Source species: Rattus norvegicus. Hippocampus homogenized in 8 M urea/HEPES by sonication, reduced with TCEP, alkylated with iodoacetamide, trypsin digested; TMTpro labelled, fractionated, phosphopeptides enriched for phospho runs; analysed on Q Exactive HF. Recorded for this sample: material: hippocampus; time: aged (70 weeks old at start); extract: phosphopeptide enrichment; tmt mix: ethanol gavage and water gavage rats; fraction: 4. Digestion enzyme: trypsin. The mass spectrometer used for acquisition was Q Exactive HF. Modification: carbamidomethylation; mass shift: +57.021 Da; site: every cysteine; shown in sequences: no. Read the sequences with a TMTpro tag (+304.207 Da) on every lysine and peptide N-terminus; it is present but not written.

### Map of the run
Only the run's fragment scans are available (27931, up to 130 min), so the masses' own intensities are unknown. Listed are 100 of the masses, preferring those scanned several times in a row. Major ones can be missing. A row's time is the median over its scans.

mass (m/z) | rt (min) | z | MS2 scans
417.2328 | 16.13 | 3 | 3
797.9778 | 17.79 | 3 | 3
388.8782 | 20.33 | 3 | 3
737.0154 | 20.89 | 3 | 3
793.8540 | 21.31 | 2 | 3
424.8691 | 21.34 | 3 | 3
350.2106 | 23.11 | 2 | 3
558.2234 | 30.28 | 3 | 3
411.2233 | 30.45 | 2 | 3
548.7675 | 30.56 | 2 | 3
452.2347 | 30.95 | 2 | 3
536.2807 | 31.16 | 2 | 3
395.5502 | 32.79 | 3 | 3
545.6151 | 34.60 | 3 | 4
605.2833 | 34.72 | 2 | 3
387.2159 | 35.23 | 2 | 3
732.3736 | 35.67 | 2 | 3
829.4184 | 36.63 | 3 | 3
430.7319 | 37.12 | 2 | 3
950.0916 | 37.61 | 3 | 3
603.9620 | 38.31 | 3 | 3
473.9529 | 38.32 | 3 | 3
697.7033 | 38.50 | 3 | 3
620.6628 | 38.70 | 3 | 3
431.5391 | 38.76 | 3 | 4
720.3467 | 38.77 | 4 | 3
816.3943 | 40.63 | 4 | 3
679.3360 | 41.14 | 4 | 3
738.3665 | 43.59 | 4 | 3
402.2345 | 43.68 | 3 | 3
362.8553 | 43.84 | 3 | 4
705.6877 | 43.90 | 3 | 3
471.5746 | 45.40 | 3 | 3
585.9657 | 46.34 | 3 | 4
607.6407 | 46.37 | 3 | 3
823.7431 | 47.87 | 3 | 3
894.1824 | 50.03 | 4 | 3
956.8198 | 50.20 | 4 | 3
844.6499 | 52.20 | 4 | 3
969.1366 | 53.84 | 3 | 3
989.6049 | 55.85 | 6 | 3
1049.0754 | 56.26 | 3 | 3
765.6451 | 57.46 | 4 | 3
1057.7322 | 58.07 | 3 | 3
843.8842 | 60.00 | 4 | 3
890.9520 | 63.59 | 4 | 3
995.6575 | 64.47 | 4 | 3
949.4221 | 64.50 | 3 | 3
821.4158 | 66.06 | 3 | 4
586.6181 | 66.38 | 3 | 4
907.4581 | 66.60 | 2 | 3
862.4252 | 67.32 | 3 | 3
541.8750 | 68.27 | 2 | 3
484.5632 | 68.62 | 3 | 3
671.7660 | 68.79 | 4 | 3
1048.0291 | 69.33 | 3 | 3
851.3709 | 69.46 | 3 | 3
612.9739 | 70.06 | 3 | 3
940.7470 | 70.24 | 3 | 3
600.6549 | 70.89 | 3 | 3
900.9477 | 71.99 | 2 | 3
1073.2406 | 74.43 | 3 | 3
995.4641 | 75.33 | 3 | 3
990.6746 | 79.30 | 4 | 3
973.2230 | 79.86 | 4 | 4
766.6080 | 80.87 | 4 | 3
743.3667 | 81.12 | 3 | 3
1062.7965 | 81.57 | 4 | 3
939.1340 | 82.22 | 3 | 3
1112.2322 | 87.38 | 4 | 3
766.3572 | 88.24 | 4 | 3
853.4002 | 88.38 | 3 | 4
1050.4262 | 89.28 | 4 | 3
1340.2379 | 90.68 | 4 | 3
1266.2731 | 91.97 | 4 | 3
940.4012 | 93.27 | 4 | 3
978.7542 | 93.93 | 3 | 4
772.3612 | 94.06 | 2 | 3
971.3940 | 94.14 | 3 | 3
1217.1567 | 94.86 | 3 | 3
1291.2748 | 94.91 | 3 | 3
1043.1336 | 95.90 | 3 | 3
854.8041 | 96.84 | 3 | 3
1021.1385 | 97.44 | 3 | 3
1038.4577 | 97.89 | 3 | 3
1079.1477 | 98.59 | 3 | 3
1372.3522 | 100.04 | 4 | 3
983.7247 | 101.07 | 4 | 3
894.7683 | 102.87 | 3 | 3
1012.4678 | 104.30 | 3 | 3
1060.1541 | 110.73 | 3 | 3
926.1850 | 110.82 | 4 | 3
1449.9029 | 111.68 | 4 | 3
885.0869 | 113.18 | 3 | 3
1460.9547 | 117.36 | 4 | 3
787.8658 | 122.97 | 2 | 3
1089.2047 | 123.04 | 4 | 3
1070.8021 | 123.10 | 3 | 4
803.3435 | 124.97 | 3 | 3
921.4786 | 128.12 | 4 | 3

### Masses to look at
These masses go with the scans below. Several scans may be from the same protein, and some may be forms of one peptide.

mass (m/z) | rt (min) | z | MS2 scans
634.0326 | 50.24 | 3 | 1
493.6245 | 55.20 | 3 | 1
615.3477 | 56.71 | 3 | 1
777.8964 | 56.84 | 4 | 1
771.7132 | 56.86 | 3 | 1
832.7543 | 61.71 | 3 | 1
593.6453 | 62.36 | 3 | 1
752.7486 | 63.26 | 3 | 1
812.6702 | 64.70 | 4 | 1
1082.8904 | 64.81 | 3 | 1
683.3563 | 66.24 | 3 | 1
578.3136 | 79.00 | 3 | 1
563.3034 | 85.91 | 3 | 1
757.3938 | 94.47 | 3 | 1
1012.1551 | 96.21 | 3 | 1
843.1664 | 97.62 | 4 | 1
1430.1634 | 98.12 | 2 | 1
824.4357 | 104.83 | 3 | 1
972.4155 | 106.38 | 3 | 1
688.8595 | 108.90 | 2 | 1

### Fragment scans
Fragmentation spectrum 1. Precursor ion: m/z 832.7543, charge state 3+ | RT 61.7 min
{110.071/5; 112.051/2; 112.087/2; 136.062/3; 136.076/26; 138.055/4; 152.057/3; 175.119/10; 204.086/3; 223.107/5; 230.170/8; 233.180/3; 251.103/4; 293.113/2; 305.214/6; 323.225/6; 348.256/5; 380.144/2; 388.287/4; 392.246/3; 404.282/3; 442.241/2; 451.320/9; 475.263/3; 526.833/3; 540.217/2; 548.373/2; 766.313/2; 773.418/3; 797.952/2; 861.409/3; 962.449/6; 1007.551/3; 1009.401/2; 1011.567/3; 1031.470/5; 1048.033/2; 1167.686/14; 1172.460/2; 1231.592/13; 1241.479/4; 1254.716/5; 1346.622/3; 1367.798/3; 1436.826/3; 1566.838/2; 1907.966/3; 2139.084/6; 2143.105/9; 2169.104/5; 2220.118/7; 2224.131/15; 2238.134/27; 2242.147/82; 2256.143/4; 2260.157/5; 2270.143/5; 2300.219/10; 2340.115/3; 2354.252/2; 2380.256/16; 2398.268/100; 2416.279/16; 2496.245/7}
Peptide call: SVKEDSLS(ph)TGAEENSVR
How sure: 98%
Source protein: a variant or close relative of Breast carcinoma-amplified sequence 1 homolog (Bcas1, Q3ZB98)
Annotation: 112.087 immonium R-NH3; 175.119 y1; 305.214 cleaved tag; 392.246 b1; 475.263 y4; 526.833 b4++; 797.952 b10-H3PO4++; 861.409 y8; 962.449 y9; 1031.470 y10-H3PO4; 1167.686 b5; 1231.592 y12-H3PO4; 1254.716 b6; 1346.622 y13-H3PO4; 1367.798 b7; 1436.826 b8-H3PO4; 1907.966 y15-H3PO4; 2496.245 precursor

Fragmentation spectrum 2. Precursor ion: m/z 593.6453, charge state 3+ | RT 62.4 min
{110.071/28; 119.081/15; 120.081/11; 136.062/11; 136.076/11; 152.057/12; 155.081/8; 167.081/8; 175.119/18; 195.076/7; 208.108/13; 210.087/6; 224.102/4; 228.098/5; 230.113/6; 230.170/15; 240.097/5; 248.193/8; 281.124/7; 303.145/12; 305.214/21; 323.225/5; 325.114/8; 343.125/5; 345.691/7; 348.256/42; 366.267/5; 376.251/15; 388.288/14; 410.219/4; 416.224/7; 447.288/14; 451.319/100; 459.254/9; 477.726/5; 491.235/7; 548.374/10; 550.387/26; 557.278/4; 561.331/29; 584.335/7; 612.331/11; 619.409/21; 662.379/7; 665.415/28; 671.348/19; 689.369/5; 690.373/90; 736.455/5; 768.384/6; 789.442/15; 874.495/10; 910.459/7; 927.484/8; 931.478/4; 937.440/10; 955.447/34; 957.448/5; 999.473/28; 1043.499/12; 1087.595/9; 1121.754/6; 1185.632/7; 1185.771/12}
Peptide call: AANEVSS(ph)ADVK
How sure: 50%
Alternatives: AANEVS(ph)SADVK (45%)
The fragments leave the site open.
Source protein: Limbic system-associated membrane protein (Lsamp, Q62813)
Annotation under the best match: 305.214 cleaved tag; 348.256 a1; 376.251 b1; 447.288 b2; 451.319 y1; 550.387 y2; 561.331 b3; 662.379 a4; 665.415 y3; 690.373 b4; 736.455 y4; 789.442 b5

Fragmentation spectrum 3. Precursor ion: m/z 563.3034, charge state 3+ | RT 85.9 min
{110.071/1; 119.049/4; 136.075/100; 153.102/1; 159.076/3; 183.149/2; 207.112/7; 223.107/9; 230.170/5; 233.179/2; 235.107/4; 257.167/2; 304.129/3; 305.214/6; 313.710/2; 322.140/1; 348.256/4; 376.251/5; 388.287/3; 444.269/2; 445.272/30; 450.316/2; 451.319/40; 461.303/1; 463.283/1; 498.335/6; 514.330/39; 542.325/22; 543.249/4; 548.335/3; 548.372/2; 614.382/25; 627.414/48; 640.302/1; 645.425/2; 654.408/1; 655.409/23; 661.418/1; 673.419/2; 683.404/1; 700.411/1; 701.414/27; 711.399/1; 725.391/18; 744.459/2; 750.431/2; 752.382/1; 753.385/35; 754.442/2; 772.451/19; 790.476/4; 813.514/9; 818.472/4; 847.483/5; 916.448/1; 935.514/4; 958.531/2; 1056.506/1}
Peptide call: AS(ph)PLYASYK
How sure: 99%
Source protein: Brain-enriched guanylate kinase-associated protein (Begain, O88881)
Annotation: 136.075 immonium Y; 159.076 int. AS; 207.112 int. YA-CO; 235.107 int. YA; 304.129 int. YAS-H2O; 305.214 cleaved tag; 322.140 int. YAS; 348.256 a1; 376.251 b1; 445.272 b2-H3PO4; 451.319 y1; 542.325 b3-H3PO4; 543.249 b2; 614.382 y2; 640.302 b3; 655.409 b4-H3PO4; 683.404 y3-H2O; 701.414 y3; 725.391 a4; 753.385 b4; 754.442 y4-H2O; 772.451 y4; 818.472 b5-H3PO4; 916.448 b5; 935.514 y5; 1056.506 b7-H2O

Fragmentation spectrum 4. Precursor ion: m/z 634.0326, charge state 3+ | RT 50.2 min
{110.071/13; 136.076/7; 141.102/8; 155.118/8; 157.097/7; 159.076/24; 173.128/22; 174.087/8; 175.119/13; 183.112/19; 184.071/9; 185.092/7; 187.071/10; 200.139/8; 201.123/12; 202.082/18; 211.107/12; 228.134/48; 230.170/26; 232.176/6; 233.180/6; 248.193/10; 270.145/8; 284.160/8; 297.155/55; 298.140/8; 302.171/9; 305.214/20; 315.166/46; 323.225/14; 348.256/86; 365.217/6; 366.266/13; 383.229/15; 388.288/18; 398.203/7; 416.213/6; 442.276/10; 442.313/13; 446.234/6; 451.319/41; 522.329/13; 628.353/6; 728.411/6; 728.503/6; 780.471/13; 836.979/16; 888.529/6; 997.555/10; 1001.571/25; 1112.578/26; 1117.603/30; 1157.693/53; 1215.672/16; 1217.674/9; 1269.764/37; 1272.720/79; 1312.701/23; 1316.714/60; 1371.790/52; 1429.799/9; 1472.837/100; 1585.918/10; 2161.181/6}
Peptide call: unknown

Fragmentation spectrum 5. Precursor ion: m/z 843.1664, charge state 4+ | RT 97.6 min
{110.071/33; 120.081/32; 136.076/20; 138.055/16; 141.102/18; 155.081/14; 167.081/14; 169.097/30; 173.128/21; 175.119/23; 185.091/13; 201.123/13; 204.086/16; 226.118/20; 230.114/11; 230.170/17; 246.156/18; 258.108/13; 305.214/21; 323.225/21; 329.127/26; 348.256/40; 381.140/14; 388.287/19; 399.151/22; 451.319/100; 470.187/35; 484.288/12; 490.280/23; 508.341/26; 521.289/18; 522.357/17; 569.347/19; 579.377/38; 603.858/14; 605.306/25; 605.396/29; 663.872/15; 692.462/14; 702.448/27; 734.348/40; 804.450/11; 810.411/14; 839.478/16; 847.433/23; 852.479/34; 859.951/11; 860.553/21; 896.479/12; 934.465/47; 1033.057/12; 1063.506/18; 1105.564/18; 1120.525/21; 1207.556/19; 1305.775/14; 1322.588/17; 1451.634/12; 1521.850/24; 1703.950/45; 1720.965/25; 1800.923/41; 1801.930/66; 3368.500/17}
Peptide call: KREDS(ph)VSEVTVEDSGESLEDLMAR
How sure: 95%
Source protein: Ubiquitin-like modifier-activating enzyme 5 (Uba5, Q5M7A4)
Annotation: 175.119 y1; 246.156 y2; 305.214 cleaved tag; 490.280 y4; 569.347 b4++; 603.858 b5-H3PO4++; 605.306 y5; 734.348 y6; 810.411 b8++; 847.433 y7; 859.951 b9++; 934.465 y8; 1033.057 b13-H3PO4++; 1063.506 y9; 1120.525 y10; 1207.556 y11; 1305.775 b6-H3PO4; 1322.588 y12; 1451.634 y13; 1521.850 b8-H3PO4; 1801.930 b10-H2O

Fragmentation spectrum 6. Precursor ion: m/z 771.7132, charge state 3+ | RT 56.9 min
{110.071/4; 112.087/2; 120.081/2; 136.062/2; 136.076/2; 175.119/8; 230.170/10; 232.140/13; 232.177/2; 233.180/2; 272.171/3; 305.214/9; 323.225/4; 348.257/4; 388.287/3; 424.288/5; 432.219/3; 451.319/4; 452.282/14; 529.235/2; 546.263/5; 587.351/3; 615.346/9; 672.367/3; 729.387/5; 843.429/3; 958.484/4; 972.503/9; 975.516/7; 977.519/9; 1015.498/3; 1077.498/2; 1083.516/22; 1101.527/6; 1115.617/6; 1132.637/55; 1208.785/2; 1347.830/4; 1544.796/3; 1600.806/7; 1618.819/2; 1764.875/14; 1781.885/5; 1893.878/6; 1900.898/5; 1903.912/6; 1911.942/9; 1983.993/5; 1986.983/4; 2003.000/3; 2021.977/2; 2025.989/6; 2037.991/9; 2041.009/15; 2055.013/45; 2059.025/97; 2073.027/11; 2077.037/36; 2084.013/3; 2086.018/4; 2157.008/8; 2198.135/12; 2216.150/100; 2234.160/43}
Peptide call: FYGGGGGGGS(ph)PGKNAEGR
How sure: 99%
Source protein: Brain-enriched guanylate kinase-associated protein (Begain, O88881)
Annotation: 112.087 immonium R-NH3; 120.081 immonium F; 136.076 immonium Y; 175.119 y1; 232.140 y2; 305.214 cleaved tag; 424.288 a1; 432.219 y4; 452.282 b1; 529.235 y5-NH3; 546.263 y5; 587.351 a2; 615.346 b2; 672.367 b3; 729.387 b4; 843.429 b6; 1083.516 b10-H3PO4; 1115.617 y8-NH3; 1132.637 y8; 1600.806 y16-H3PO4

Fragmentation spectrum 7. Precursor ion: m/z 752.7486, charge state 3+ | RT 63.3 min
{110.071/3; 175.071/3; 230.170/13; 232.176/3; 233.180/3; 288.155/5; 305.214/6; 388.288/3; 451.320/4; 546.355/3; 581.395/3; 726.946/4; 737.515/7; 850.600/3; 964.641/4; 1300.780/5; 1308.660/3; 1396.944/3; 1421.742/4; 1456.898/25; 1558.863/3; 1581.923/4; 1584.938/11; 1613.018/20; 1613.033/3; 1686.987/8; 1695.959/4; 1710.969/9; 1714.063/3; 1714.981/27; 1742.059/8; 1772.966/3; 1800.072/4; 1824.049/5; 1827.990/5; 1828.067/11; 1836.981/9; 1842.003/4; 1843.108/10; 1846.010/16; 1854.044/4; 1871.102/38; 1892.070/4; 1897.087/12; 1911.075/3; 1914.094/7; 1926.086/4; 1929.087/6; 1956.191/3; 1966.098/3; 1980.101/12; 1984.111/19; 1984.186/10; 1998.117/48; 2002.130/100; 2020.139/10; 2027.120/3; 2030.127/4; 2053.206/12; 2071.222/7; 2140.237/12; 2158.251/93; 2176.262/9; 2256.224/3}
Peptide call: KLNKTDEEIS(ph)S
How sure: 90%
Alternatives: KLNKTDEEISS(ph) (5%)
The fragments leave the site open.
Source protein: Syntaxin-binding protein 1 (Stxbp1, P61765)
Annotation under the best match: 175.071 y2-H3PO4; 288.155 y3-H3PO4; 305.214 cleaved tag; 737.515 b1; 850.600 b2; 964.641 b3; 1308.660 y9-H3PO4; 1396.944 b4; 1421.742 y10-H3PO4; 1613.018 b6; 1714.063 a7; 1742.059 b7; 1843.108 a8; 1871.102 b8; 1956.191 a9; 1984.186 b9; 2053.206 b10-H3PO4; 2256.224 precursor

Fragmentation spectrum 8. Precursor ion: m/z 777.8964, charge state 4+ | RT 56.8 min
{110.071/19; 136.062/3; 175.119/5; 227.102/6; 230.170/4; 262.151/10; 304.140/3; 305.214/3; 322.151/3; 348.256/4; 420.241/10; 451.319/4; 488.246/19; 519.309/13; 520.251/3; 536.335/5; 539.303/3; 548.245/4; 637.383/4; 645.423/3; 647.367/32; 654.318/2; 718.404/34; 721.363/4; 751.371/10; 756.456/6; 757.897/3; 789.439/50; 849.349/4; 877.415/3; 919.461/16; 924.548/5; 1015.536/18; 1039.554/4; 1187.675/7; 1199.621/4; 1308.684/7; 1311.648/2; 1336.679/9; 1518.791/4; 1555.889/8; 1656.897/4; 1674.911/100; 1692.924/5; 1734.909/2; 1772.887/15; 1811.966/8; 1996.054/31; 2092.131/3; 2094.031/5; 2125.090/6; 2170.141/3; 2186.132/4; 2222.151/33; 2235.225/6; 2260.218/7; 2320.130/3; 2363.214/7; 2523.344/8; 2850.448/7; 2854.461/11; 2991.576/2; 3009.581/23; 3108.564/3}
Peptide call: DVQAAPEPSHPPKEPAPPS(ph)PESR
How sure: 99%
Source protein: Acyl-CoA-binding domain-containing protein 4 (Acbd4, Q6DGF9)
Annotation: 110.071 immonium H; 175.119 y1; 227.102 int. PE; 262.151 y2; 304.140 int. PSH-H2O; 305.214 cleaved tag; 322.151 int. PSH; 420.241 b1; 488.246 y4; 519.309 b2; 548.245 int. PEPSH; 647.367 b3; 654.318 y6-H3PO4; 718.404 b4; 751.371 y7-H3PO4; 756.456 int. PPKE; 789.439 b5; 849.349 y7; 919.461 y9-H3PO4; 924.548 int. PPKEPA; 1015.536 b7; 1199.621 b9; 1308.684 a10; 1336.679 b10; 1674.911 y13-H3PO4; 1772.887 y13; 1811.966 y14-H3PO4; 1996.054 y16-H3PO4; 2092.131 b14; 2094.031 y16; 2125.090 y17-H3PO4; 2222.151 y18-H3PO4; 2260.218 b16; 2320.130 y18; 2523.344 b19-H3PO4; 3108.564 precursor

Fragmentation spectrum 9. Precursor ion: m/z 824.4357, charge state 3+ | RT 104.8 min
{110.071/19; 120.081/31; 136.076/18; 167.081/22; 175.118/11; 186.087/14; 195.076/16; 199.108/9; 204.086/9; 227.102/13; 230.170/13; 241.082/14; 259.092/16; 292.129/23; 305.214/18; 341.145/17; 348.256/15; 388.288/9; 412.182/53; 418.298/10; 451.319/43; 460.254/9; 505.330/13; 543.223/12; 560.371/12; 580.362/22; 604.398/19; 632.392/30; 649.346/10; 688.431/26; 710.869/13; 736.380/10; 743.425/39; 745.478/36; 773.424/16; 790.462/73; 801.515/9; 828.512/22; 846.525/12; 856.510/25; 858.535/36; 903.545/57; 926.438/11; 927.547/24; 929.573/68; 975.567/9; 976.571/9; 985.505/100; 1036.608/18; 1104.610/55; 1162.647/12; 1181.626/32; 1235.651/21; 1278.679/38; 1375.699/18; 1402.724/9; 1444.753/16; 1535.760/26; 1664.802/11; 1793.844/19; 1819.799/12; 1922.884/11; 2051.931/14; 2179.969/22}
Peptide call: LAAQLGAPS(ph)PPVPDSAVVNAGR
How sure: 99%
Source protein: tRNA endonuclease ANKZF1 (Ankzf1, Q66H85)
Annotation: 175.118 y1; 305.214 cleaved tag; 418.298 b1; 560.371 b3; 688.431 b4; 773.424 y8; 801.515 b5; 858.535 b6; 929.573 b7; 985.505 y10; 1181.626 y12; 1278.679 y13; 1444.753 y15-H3PO4

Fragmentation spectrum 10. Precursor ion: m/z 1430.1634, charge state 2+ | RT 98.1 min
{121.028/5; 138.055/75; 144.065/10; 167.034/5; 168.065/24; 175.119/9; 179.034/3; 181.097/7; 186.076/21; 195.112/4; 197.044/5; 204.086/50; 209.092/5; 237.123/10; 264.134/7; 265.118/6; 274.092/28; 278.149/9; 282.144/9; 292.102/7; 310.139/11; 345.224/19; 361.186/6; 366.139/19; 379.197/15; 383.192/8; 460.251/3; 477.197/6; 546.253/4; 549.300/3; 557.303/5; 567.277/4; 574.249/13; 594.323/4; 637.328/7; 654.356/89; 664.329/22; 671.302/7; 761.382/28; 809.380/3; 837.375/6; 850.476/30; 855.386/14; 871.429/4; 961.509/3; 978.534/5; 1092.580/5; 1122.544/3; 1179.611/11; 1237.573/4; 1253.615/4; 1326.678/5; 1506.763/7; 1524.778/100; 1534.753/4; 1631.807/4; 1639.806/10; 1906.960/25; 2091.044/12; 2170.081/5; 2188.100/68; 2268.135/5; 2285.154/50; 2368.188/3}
Peptide call: DMFNHEENRRGHCQDAPDAVR as its M+1 isotope
How sure: 90%
Source protein: Sprouty-related, EVH1 domain-containing protein 2 (Spred2, Q3C2P8)
Annotation: 175.119 y1; 345.224 y3; 460.251 y4; 557.303 y5; 871.429 y8

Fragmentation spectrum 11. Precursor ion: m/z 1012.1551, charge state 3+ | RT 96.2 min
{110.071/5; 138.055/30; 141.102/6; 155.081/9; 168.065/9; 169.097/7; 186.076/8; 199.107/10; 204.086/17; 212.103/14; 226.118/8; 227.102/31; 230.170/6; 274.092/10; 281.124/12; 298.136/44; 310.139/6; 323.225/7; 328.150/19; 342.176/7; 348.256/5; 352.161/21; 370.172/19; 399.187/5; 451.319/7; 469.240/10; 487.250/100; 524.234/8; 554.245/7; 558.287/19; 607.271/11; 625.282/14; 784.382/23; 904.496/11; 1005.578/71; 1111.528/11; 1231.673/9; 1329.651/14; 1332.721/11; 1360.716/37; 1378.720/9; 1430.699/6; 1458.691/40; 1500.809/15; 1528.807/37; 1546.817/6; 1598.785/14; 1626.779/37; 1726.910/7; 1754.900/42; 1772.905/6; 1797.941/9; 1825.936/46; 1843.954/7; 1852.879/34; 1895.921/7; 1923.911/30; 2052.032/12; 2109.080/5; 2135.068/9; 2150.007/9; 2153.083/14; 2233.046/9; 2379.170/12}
Peptide call: FQSRLS(ph)PEEPAPEAPETPEAPGGSAV
How sure: 85%
Source protein: TSC22 domain family protein 3 (Tsc22d3, Q9EQZ1)
Annotation: 141.102 int. PA-CO; 155.081 int. PG; 169.097 int. PA; 199.107 int. TP; 212.103 int. PGG; 226.118 int. APG; 227.102 int. PE; 310.139 int. PET-H2O; 328.150 int. PET; 370.172 int. PGGSA; 399.187 int. APET; 469.240 y6-H2O; 487.250 y6; 524.234 int. PEEPA; 554.245 int. PETPE; 558.287 y7; 625.282 int. PEAPET; 784.382 y9; 1005.578 b6-H3PO4; 1111.528 y12; 1231.673 b8-H3PO4; 1329.651 b8; 1360.716 b9-H3PO4; 1430.699 a9; 1458.691 b9; 1528.807 b11-H3PO4; 1598.785 a11; 1626.779 b11; 1754.900 b13-H3PO4; 1825.936 b14-H3PO4; 1852.879 b13; 1895.921 a14; 1923.911 b14; 2052.032 b16-H3PO4; 2150.007 b16; 2153.083 b17-H3PO4; 2233.046 b17-H2O; 2379.170 b19-H3PO4

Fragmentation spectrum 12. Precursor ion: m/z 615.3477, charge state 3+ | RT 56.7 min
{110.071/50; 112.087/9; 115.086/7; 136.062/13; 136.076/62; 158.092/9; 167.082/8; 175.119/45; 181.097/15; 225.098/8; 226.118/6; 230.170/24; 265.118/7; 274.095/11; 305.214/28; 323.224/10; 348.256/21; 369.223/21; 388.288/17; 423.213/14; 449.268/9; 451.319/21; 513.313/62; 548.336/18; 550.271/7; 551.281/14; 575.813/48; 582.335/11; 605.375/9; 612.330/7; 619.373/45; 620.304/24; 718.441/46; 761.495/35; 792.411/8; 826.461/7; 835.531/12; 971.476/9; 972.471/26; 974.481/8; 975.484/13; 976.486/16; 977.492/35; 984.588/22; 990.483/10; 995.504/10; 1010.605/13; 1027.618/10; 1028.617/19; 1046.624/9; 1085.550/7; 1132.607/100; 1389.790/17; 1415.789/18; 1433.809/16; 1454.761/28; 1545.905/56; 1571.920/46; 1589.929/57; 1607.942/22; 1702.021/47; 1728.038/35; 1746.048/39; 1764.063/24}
Peptide call: SGVAVPTS(ph)PKGR
How sure: 95%
Alternatives: SGVAVPT(ph)SPKGR (5%)
The fragments leave the site open.
Source protein: Programmed cell death protein 4 (Pdcd4, Q9JID1)
Annotation under the best match: 112.087 immonium R-NH3; 158.092 y1-NH3; 175.119 y1; 305.214 cleaved tag; 449.268 b2; 548.336 b3; 619.373 b4; 718.441 b5; 761.495 y4; 826.461 b11-H2O++; 1028.617 y7-H3PO4

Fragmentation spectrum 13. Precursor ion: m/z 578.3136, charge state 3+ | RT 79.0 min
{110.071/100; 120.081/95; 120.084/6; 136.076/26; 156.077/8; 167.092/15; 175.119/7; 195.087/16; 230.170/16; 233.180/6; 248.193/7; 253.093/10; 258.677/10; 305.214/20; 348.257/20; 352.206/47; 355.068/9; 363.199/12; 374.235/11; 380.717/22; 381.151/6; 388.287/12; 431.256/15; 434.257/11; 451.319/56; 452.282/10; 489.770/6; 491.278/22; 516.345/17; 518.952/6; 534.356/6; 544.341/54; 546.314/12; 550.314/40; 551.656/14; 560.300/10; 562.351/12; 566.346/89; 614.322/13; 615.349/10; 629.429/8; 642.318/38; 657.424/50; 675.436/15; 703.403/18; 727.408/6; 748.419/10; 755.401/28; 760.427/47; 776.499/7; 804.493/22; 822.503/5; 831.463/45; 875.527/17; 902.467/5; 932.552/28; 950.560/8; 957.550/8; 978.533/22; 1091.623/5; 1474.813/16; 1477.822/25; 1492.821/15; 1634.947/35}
Peptide call: S(ph)GIIFAGHDK
How sure: 99%
Source protein: Limbic system-associated membrane protein (Lsamp, Q62813)
Annotation: 110.071 immonium H; 120.081 immonium F; 167.092 int. GH-CO; 195.087 int. GH; 253.093 int. HD; 305.214 cleaved tag; 352.206 y3++; 380.717 y4++; 381.151 int. AGHD; 431.256 b2-H3PO4; 451.319 y1; 489.770 y6++; 544.341 b3-H3PO4; 546.314 y7++; 566.346 y2; 614.322 a3; 642.318 b3; 657.424 b4-H3PO4; 703.403 y3; 727.408 a4; 755.401 b4; 760.427 y4; 804.493 b5-H3PO4; 831.463 y5; 875.527 b6-H3PO4; 902.467 b5; 932.552 b7-H3PO4; 978.533 y6; 1091.623 y7

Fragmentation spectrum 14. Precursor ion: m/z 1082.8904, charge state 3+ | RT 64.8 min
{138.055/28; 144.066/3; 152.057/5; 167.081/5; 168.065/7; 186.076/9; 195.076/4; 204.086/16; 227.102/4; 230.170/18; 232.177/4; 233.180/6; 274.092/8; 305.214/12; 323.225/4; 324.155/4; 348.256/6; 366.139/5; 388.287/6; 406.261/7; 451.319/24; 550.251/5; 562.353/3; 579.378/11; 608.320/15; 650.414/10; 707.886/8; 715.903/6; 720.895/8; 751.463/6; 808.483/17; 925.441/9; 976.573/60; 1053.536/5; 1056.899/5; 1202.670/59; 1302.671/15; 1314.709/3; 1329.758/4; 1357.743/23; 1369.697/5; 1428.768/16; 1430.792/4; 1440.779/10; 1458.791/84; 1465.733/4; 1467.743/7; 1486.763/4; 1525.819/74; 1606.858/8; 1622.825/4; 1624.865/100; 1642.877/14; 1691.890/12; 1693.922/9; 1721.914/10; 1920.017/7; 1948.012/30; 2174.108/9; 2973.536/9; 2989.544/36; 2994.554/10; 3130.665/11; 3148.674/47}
Peptide call: TSNSTEKTPS(ph)PPEPEPAGTAQK
How sure: 90%
Source protein: Breast carcinoma-amplified sequence 1 homolog (Bcas1, Q3ZB98)
Annotation: 305.214 cleaved tag; 324.155 int. PPE; 406.261 b1; 451.319 y1; 550.251 int. PPEPE; 562.353 y2-NH3; 579.378 y2; 650.414 y3; 720.895 b8-NH3++; 751.463 y4; 808.483 y5; 976.573 y7; 1202.670 y9; 1428.768 y11; 1440.779 b8-NH3; 1525.819 y12; 1691.890 y14-H3PO4

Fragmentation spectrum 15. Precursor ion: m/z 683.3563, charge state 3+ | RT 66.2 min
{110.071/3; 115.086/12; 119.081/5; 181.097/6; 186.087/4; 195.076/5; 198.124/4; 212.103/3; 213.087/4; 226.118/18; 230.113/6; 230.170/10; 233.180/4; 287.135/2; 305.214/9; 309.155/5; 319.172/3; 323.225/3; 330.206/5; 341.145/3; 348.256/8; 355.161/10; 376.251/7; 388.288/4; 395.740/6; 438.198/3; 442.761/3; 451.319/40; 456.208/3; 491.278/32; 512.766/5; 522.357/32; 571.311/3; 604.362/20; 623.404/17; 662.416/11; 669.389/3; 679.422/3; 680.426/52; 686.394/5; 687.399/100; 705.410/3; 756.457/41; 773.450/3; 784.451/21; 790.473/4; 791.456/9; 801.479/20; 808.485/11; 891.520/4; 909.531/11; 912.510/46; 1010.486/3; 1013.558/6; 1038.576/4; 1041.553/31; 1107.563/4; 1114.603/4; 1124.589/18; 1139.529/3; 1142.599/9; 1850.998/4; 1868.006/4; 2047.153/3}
Peptide call: ADLT(ph)PQETQGTAK
How sure: 99%
Source protein: Breast carcinoma-amplified sequence 1 homolog (Bcas1, Q3ZB98)
Annotation: 186.087 int. QG; 198.124 int. PQ-CO; 212.103 int. TQ-H2O; 226.118 int. PQ; 230.113 int. TQ; 287.135 int. TQG; 305.214 cleaved tag; 348.256 a1; 355.161 int. PQE; 376.251 b1; 395.740 y5-H2O++; 451.319 y1; 456.208 int. PQET; 491.278 b2; 522.357 y2; 604.362 b3; 623.404 y3; 662.416 y4-H2O; 680.426 y4; 687.399 b4-H3PO4; 784.451 b5-H3PO4; 790.473 y5-H2O; 791.456 y5-NH3; 808.485 y5; 891.520 y6-H2O; 909.531 y6; 912.510 b6-H3PO4; 1010.486 b6; 1038.576 y7; 1041.553 b7-H3PO4; 1139.529 b7; 1142.599 b8-H3PO4

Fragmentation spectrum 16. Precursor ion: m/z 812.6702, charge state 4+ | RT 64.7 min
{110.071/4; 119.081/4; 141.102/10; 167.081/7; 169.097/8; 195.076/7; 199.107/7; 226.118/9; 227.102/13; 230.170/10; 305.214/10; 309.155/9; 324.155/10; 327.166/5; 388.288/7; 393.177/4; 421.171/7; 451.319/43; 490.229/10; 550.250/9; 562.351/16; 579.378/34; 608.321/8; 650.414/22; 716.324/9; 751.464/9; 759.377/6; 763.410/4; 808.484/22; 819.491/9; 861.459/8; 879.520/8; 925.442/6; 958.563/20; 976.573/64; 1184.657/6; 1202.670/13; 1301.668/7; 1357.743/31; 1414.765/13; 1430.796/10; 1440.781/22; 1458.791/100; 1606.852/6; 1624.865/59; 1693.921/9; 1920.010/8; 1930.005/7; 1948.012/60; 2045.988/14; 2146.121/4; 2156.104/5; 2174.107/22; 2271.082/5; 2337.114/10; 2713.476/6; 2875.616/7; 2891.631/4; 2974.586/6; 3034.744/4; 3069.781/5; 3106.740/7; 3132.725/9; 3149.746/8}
Compared with scan 14, this peptide measures about 1.00 Da heavier. Shared peaks include scan 14's y1, y2, y3, y4, y5, y7 and y9.
Peptide call: TS(ph)N(deam)STEKTPSPPEPEPAGTAQK
How sure: 90%
Source protein: Breast carcinoma-amplified sequence 1 homolog (Bcas1, Q3ZB98)
Annotation: 141.102 int. PA-CO; 169.097 int. PA; 199.107 int. TP; 226.118 int. PAG; 227.102 int. PE; 305.214 cleaved tag; 324.155 int. PPE; 327.166 int. PAGT; 451.319 y1; 550.250 int. PPEPE; 562.351 y2-NH3; 579.378 y2; 650.414 y3; 751.464 y4; 763.410 y12++; 808.484 y5; 861.459 b11-H3PO4++; 879.520 y6; 958.563 y7-H2O; 976.573 y7; 1184.657 y9-H2O; 1202.670 y9; 1440.781 b8-H3PO4; 1624.865 b10-H3PO4; 1948.012 b13-H3PO4; 2045.988 b13; 2174.107 b15-H3PO4

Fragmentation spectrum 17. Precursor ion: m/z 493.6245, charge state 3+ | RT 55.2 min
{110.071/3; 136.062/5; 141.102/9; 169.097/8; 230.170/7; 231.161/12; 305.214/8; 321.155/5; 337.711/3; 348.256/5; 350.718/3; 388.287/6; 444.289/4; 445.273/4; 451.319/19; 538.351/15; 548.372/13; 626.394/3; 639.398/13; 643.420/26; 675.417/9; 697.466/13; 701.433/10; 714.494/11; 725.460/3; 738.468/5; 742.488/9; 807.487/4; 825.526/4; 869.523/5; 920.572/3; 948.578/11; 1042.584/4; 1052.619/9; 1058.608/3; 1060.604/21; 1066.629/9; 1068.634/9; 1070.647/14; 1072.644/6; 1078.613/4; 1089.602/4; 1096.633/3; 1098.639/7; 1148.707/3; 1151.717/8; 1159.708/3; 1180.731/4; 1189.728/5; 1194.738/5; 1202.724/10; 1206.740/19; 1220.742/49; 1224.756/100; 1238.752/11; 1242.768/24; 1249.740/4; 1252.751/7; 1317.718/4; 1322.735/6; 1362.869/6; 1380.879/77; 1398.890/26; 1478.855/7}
Peptide call: RIS(ph)VTSK
How sure: 80%
Alternatives: RLS(ph)VTSK (10%)
Leucine and isoleucine cannot be told apart here.
Source protein: TGF-beta activated kinase 1 (MAP3K7) binding protein 3 (Tab3, A0A8I6ABN5)
Annotation under the best match: 231.161 b1++; 305.214 cleaved tag; 451.319 y1; 538.351 y2; 639.398 y3; 643.420 b3-H3PO4; 738.468 y4; 742.488 b4-H3PO4; 807.487 y5-H3PO4; 920.572 y6-H3PO4; 1478.855 precursor

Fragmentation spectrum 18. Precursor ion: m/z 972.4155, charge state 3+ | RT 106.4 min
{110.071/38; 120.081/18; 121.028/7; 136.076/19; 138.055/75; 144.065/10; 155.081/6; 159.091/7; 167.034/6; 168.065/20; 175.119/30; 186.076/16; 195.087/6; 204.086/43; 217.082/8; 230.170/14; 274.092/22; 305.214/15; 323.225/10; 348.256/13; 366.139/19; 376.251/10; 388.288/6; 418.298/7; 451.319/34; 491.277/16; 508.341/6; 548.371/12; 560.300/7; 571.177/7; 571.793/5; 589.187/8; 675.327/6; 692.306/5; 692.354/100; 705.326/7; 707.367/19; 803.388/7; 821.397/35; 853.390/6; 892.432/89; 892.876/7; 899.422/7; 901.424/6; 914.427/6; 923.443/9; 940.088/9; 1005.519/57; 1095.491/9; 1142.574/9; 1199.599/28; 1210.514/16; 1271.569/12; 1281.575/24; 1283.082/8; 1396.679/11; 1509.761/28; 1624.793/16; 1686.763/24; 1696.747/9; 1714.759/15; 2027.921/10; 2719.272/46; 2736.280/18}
Peptide call: ADS(ph)FSEGDDLS(ph)QGHLAEPCFLR
How sure: 80%
Alternatives: ADSFS(ph)EGDDLS(ph)QGHLAEPCFLR (20%)
The fragments leave the site open.
Source protein: Brain-enriched guanylate kinase-associated protein (Begain, O88881)
Annotation under the best match: 110.071 immonium H; 120.081 immonium F; 175.119 y1; 195.087 int. GH; 217.082 int. SE; 305.214 cleaved tag; 348.256 a1; 376.251 b1; 491.277 b2; 560.300 b3-H3PO4; 571.793 y9++; 675.327 y5-NH3; 692.354 y5; 707.367 b4-H3PO4; 803.388 y6-H2O; 821.397 y6; 892.432 y7; 923.443 b6-H3PO4; 1005.519 y8; 1095.491 b8-H3PO4; 1142.574 y9; 1199.599 y10; 1210.514 b9-H3PO4; 1396.679 y12-H3PO4; 1509.761 y13-H3PO4; 1624.793 y14-H3PO4

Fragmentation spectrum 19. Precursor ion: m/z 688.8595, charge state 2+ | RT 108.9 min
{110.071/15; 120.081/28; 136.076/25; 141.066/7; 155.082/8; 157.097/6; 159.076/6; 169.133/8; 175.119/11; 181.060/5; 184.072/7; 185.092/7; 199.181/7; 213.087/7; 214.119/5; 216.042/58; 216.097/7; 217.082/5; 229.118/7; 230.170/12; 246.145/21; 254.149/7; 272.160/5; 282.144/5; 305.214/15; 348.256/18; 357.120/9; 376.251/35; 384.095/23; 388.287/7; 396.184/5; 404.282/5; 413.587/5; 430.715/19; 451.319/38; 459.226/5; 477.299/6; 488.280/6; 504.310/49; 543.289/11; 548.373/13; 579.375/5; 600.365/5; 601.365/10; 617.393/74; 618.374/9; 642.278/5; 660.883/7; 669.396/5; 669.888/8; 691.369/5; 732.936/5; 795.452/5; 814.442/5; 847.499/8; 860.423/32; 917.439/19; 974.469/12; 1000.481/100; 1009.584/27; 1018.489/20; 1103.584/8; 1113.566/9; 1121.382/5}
Peptide call: AQLY(ph)GTLLN
How sure: 99%
Source protein: Brain-enriched guanylate kinase-associated protein (Begain, O88881)
Annotation: 136.076 immonium Y; 141.066 int. GT-H2O; 159.076 int. GT; 216.042 immonium Y(ph); 229.118 y2-NH3; 246.145 y2; 254.149 int. GTL-H2O; 272.160 int. GTL; 305.214 cleaved tag; 348.256 a1; 357.120 int. LY(ph); 376.251 b1; 504.310 b2; 600.365 b3-NH3; 617.393 b3; 860.423 b4; 917.439 b5; 1000.481 b6-H2O; 1018.489 b6; 1113.566 b7-H2O

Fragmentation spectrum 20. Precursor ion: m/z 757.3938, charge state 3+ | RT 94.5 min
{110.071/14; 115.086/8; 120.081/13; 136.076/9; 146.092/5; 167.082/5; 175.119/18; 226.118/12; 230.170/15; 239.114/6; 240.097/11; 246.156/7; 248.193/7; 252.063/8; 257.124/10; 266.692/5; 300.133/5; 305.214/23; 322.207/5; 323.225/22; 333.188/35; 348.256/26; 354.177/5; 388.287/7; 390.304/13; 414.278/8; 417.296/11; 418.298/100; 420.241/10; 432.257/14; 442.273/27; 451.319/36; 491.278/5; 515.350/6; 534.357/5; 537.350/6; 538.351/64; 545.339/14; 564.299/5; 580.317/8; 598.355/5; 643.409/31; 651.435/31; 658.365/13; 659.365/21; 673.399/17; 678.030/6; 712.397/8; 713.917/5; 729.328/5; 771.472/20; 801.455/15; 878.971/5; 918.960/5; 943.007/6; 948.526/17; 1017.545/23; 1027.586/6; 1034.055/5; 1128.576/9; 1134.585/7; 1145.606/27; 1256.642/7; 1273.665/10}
Peptide call: LPQQQQQS(ph)FQQLVSAR
How sure: 99%
Source protein: Prospero homeobox 1 (Prox1, A0A8I6A8R7)
Annotation: 120.081 immonium F; 175.119 y1; 226.118 int. PQ; 246.156 y2; 257.124 int. QQ; 305.214 cleaved tag; 333.188 y3; 354.177 int. PQQ; 390.304 a1; 418.298 b1; 432.257 y4; 515.350 b2; 545.339 y5; 643.409 b3; 673.399 y6; 771.472 b4; 801.455 y7; 948.526 y8; 1017.545 y9-H3PO4; 1027.586 b6; 1145.606 y10-H3PO4; 1273.665 y11-H3PO4

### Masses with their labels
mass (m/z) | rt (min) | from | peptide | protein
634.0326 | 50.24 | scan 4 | unassigned | -
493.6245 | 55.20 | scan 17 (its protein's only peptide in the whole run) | RIS(ph)VTSK (I or L uncertain) | Tab3 (rests on one peptide)
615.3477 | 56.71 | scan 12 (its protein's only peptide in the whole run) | SGVAVPTS(ph)PKGR (site uncertain) | Pdcd4 (rests on one peptide)
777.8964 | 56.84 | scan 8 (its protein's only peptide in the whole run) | DVQAAPEPSHPPKEPAPPS(ph)PESR | Acbd4 (rests on one peptide)
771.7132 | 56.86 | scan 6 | FYGGGGGGGS(ph)PGKNAEGR | Begain
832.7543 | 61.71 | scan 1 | SVKEDSLS(ph)TGAEENSVR | a variant or close relative of Bcas1
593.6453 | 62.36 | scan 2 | AANEVSS(ph)ADVK (site uncertain) | Lsamp
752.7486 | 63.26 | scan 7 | KLNKTDEEIS(ph)S (site uncertain) | Stxbp1
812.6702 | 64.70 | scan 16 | TS(ph)N(deam)STEKTPSPPEPEPAGTAQK | Bcas1
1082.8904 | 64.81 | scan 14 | TSNSTEKTPS(ph)PPEPEPAGTAQK | Bcas1
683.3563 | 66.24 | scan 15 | ADLT(ph)PQETQGTAK | Bcas1
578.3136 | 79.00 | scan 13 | S(ph)GIIFAGHDK | Lsamp
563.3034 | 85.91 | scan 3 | AS(ph)PLYASYK | Begain
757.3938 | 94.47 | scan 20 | LPQQQQQS(ph)FQQLVSAR | Prox1
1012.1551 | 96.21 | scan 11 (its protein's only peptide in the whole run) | FQSRLS(ph)PEEPAPEAPETPEAPGGSAV | Tsc22d3 (rests on one peptide)
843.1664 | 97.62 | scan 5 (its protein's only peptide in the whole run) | KREDS(ph)VSEVTVEDSGESLEDLMAR | Uba5 (rests on one peptide)
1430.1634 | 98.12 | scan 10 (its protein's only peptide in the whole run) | DMFNHEENRRGHCQDAPDAVR as its M+1 isotope | Spred2 (rests on one peptide)
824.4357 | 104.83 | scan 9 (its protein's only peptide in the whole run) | LAAQLGAPS(ph)PPVPDSAVVNAGR | Ankzf1 (rests on one peptide)
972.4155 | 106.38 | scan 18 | ADS(ph)FSEGDDLS(ph)QGHLAEPCFLR (site uncertain) | Begain
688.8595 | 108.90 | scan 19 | AQLY(ph)GTLLN | Begain

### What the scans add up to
- Scans 1, 14, 15 and 16: 3 peptides of Breast carcinoma-amplified sequence 1 homolog (Bcas1, Q3ZB98) or of its close relatives.
- Scans 2 and 13: 2 peptides of Limbic system-associated membrane protein (Lsamp, Q62813). These scans cover residues 68-77 and 199-209 of its 338 residues.
- Scans 3, 6, 18 and 19: 4 peptides of Brain-enriched guanylate kinase-associated protein (Begain, O88881). These scans cover residues 465-513 and 603-611 of its 611 residues.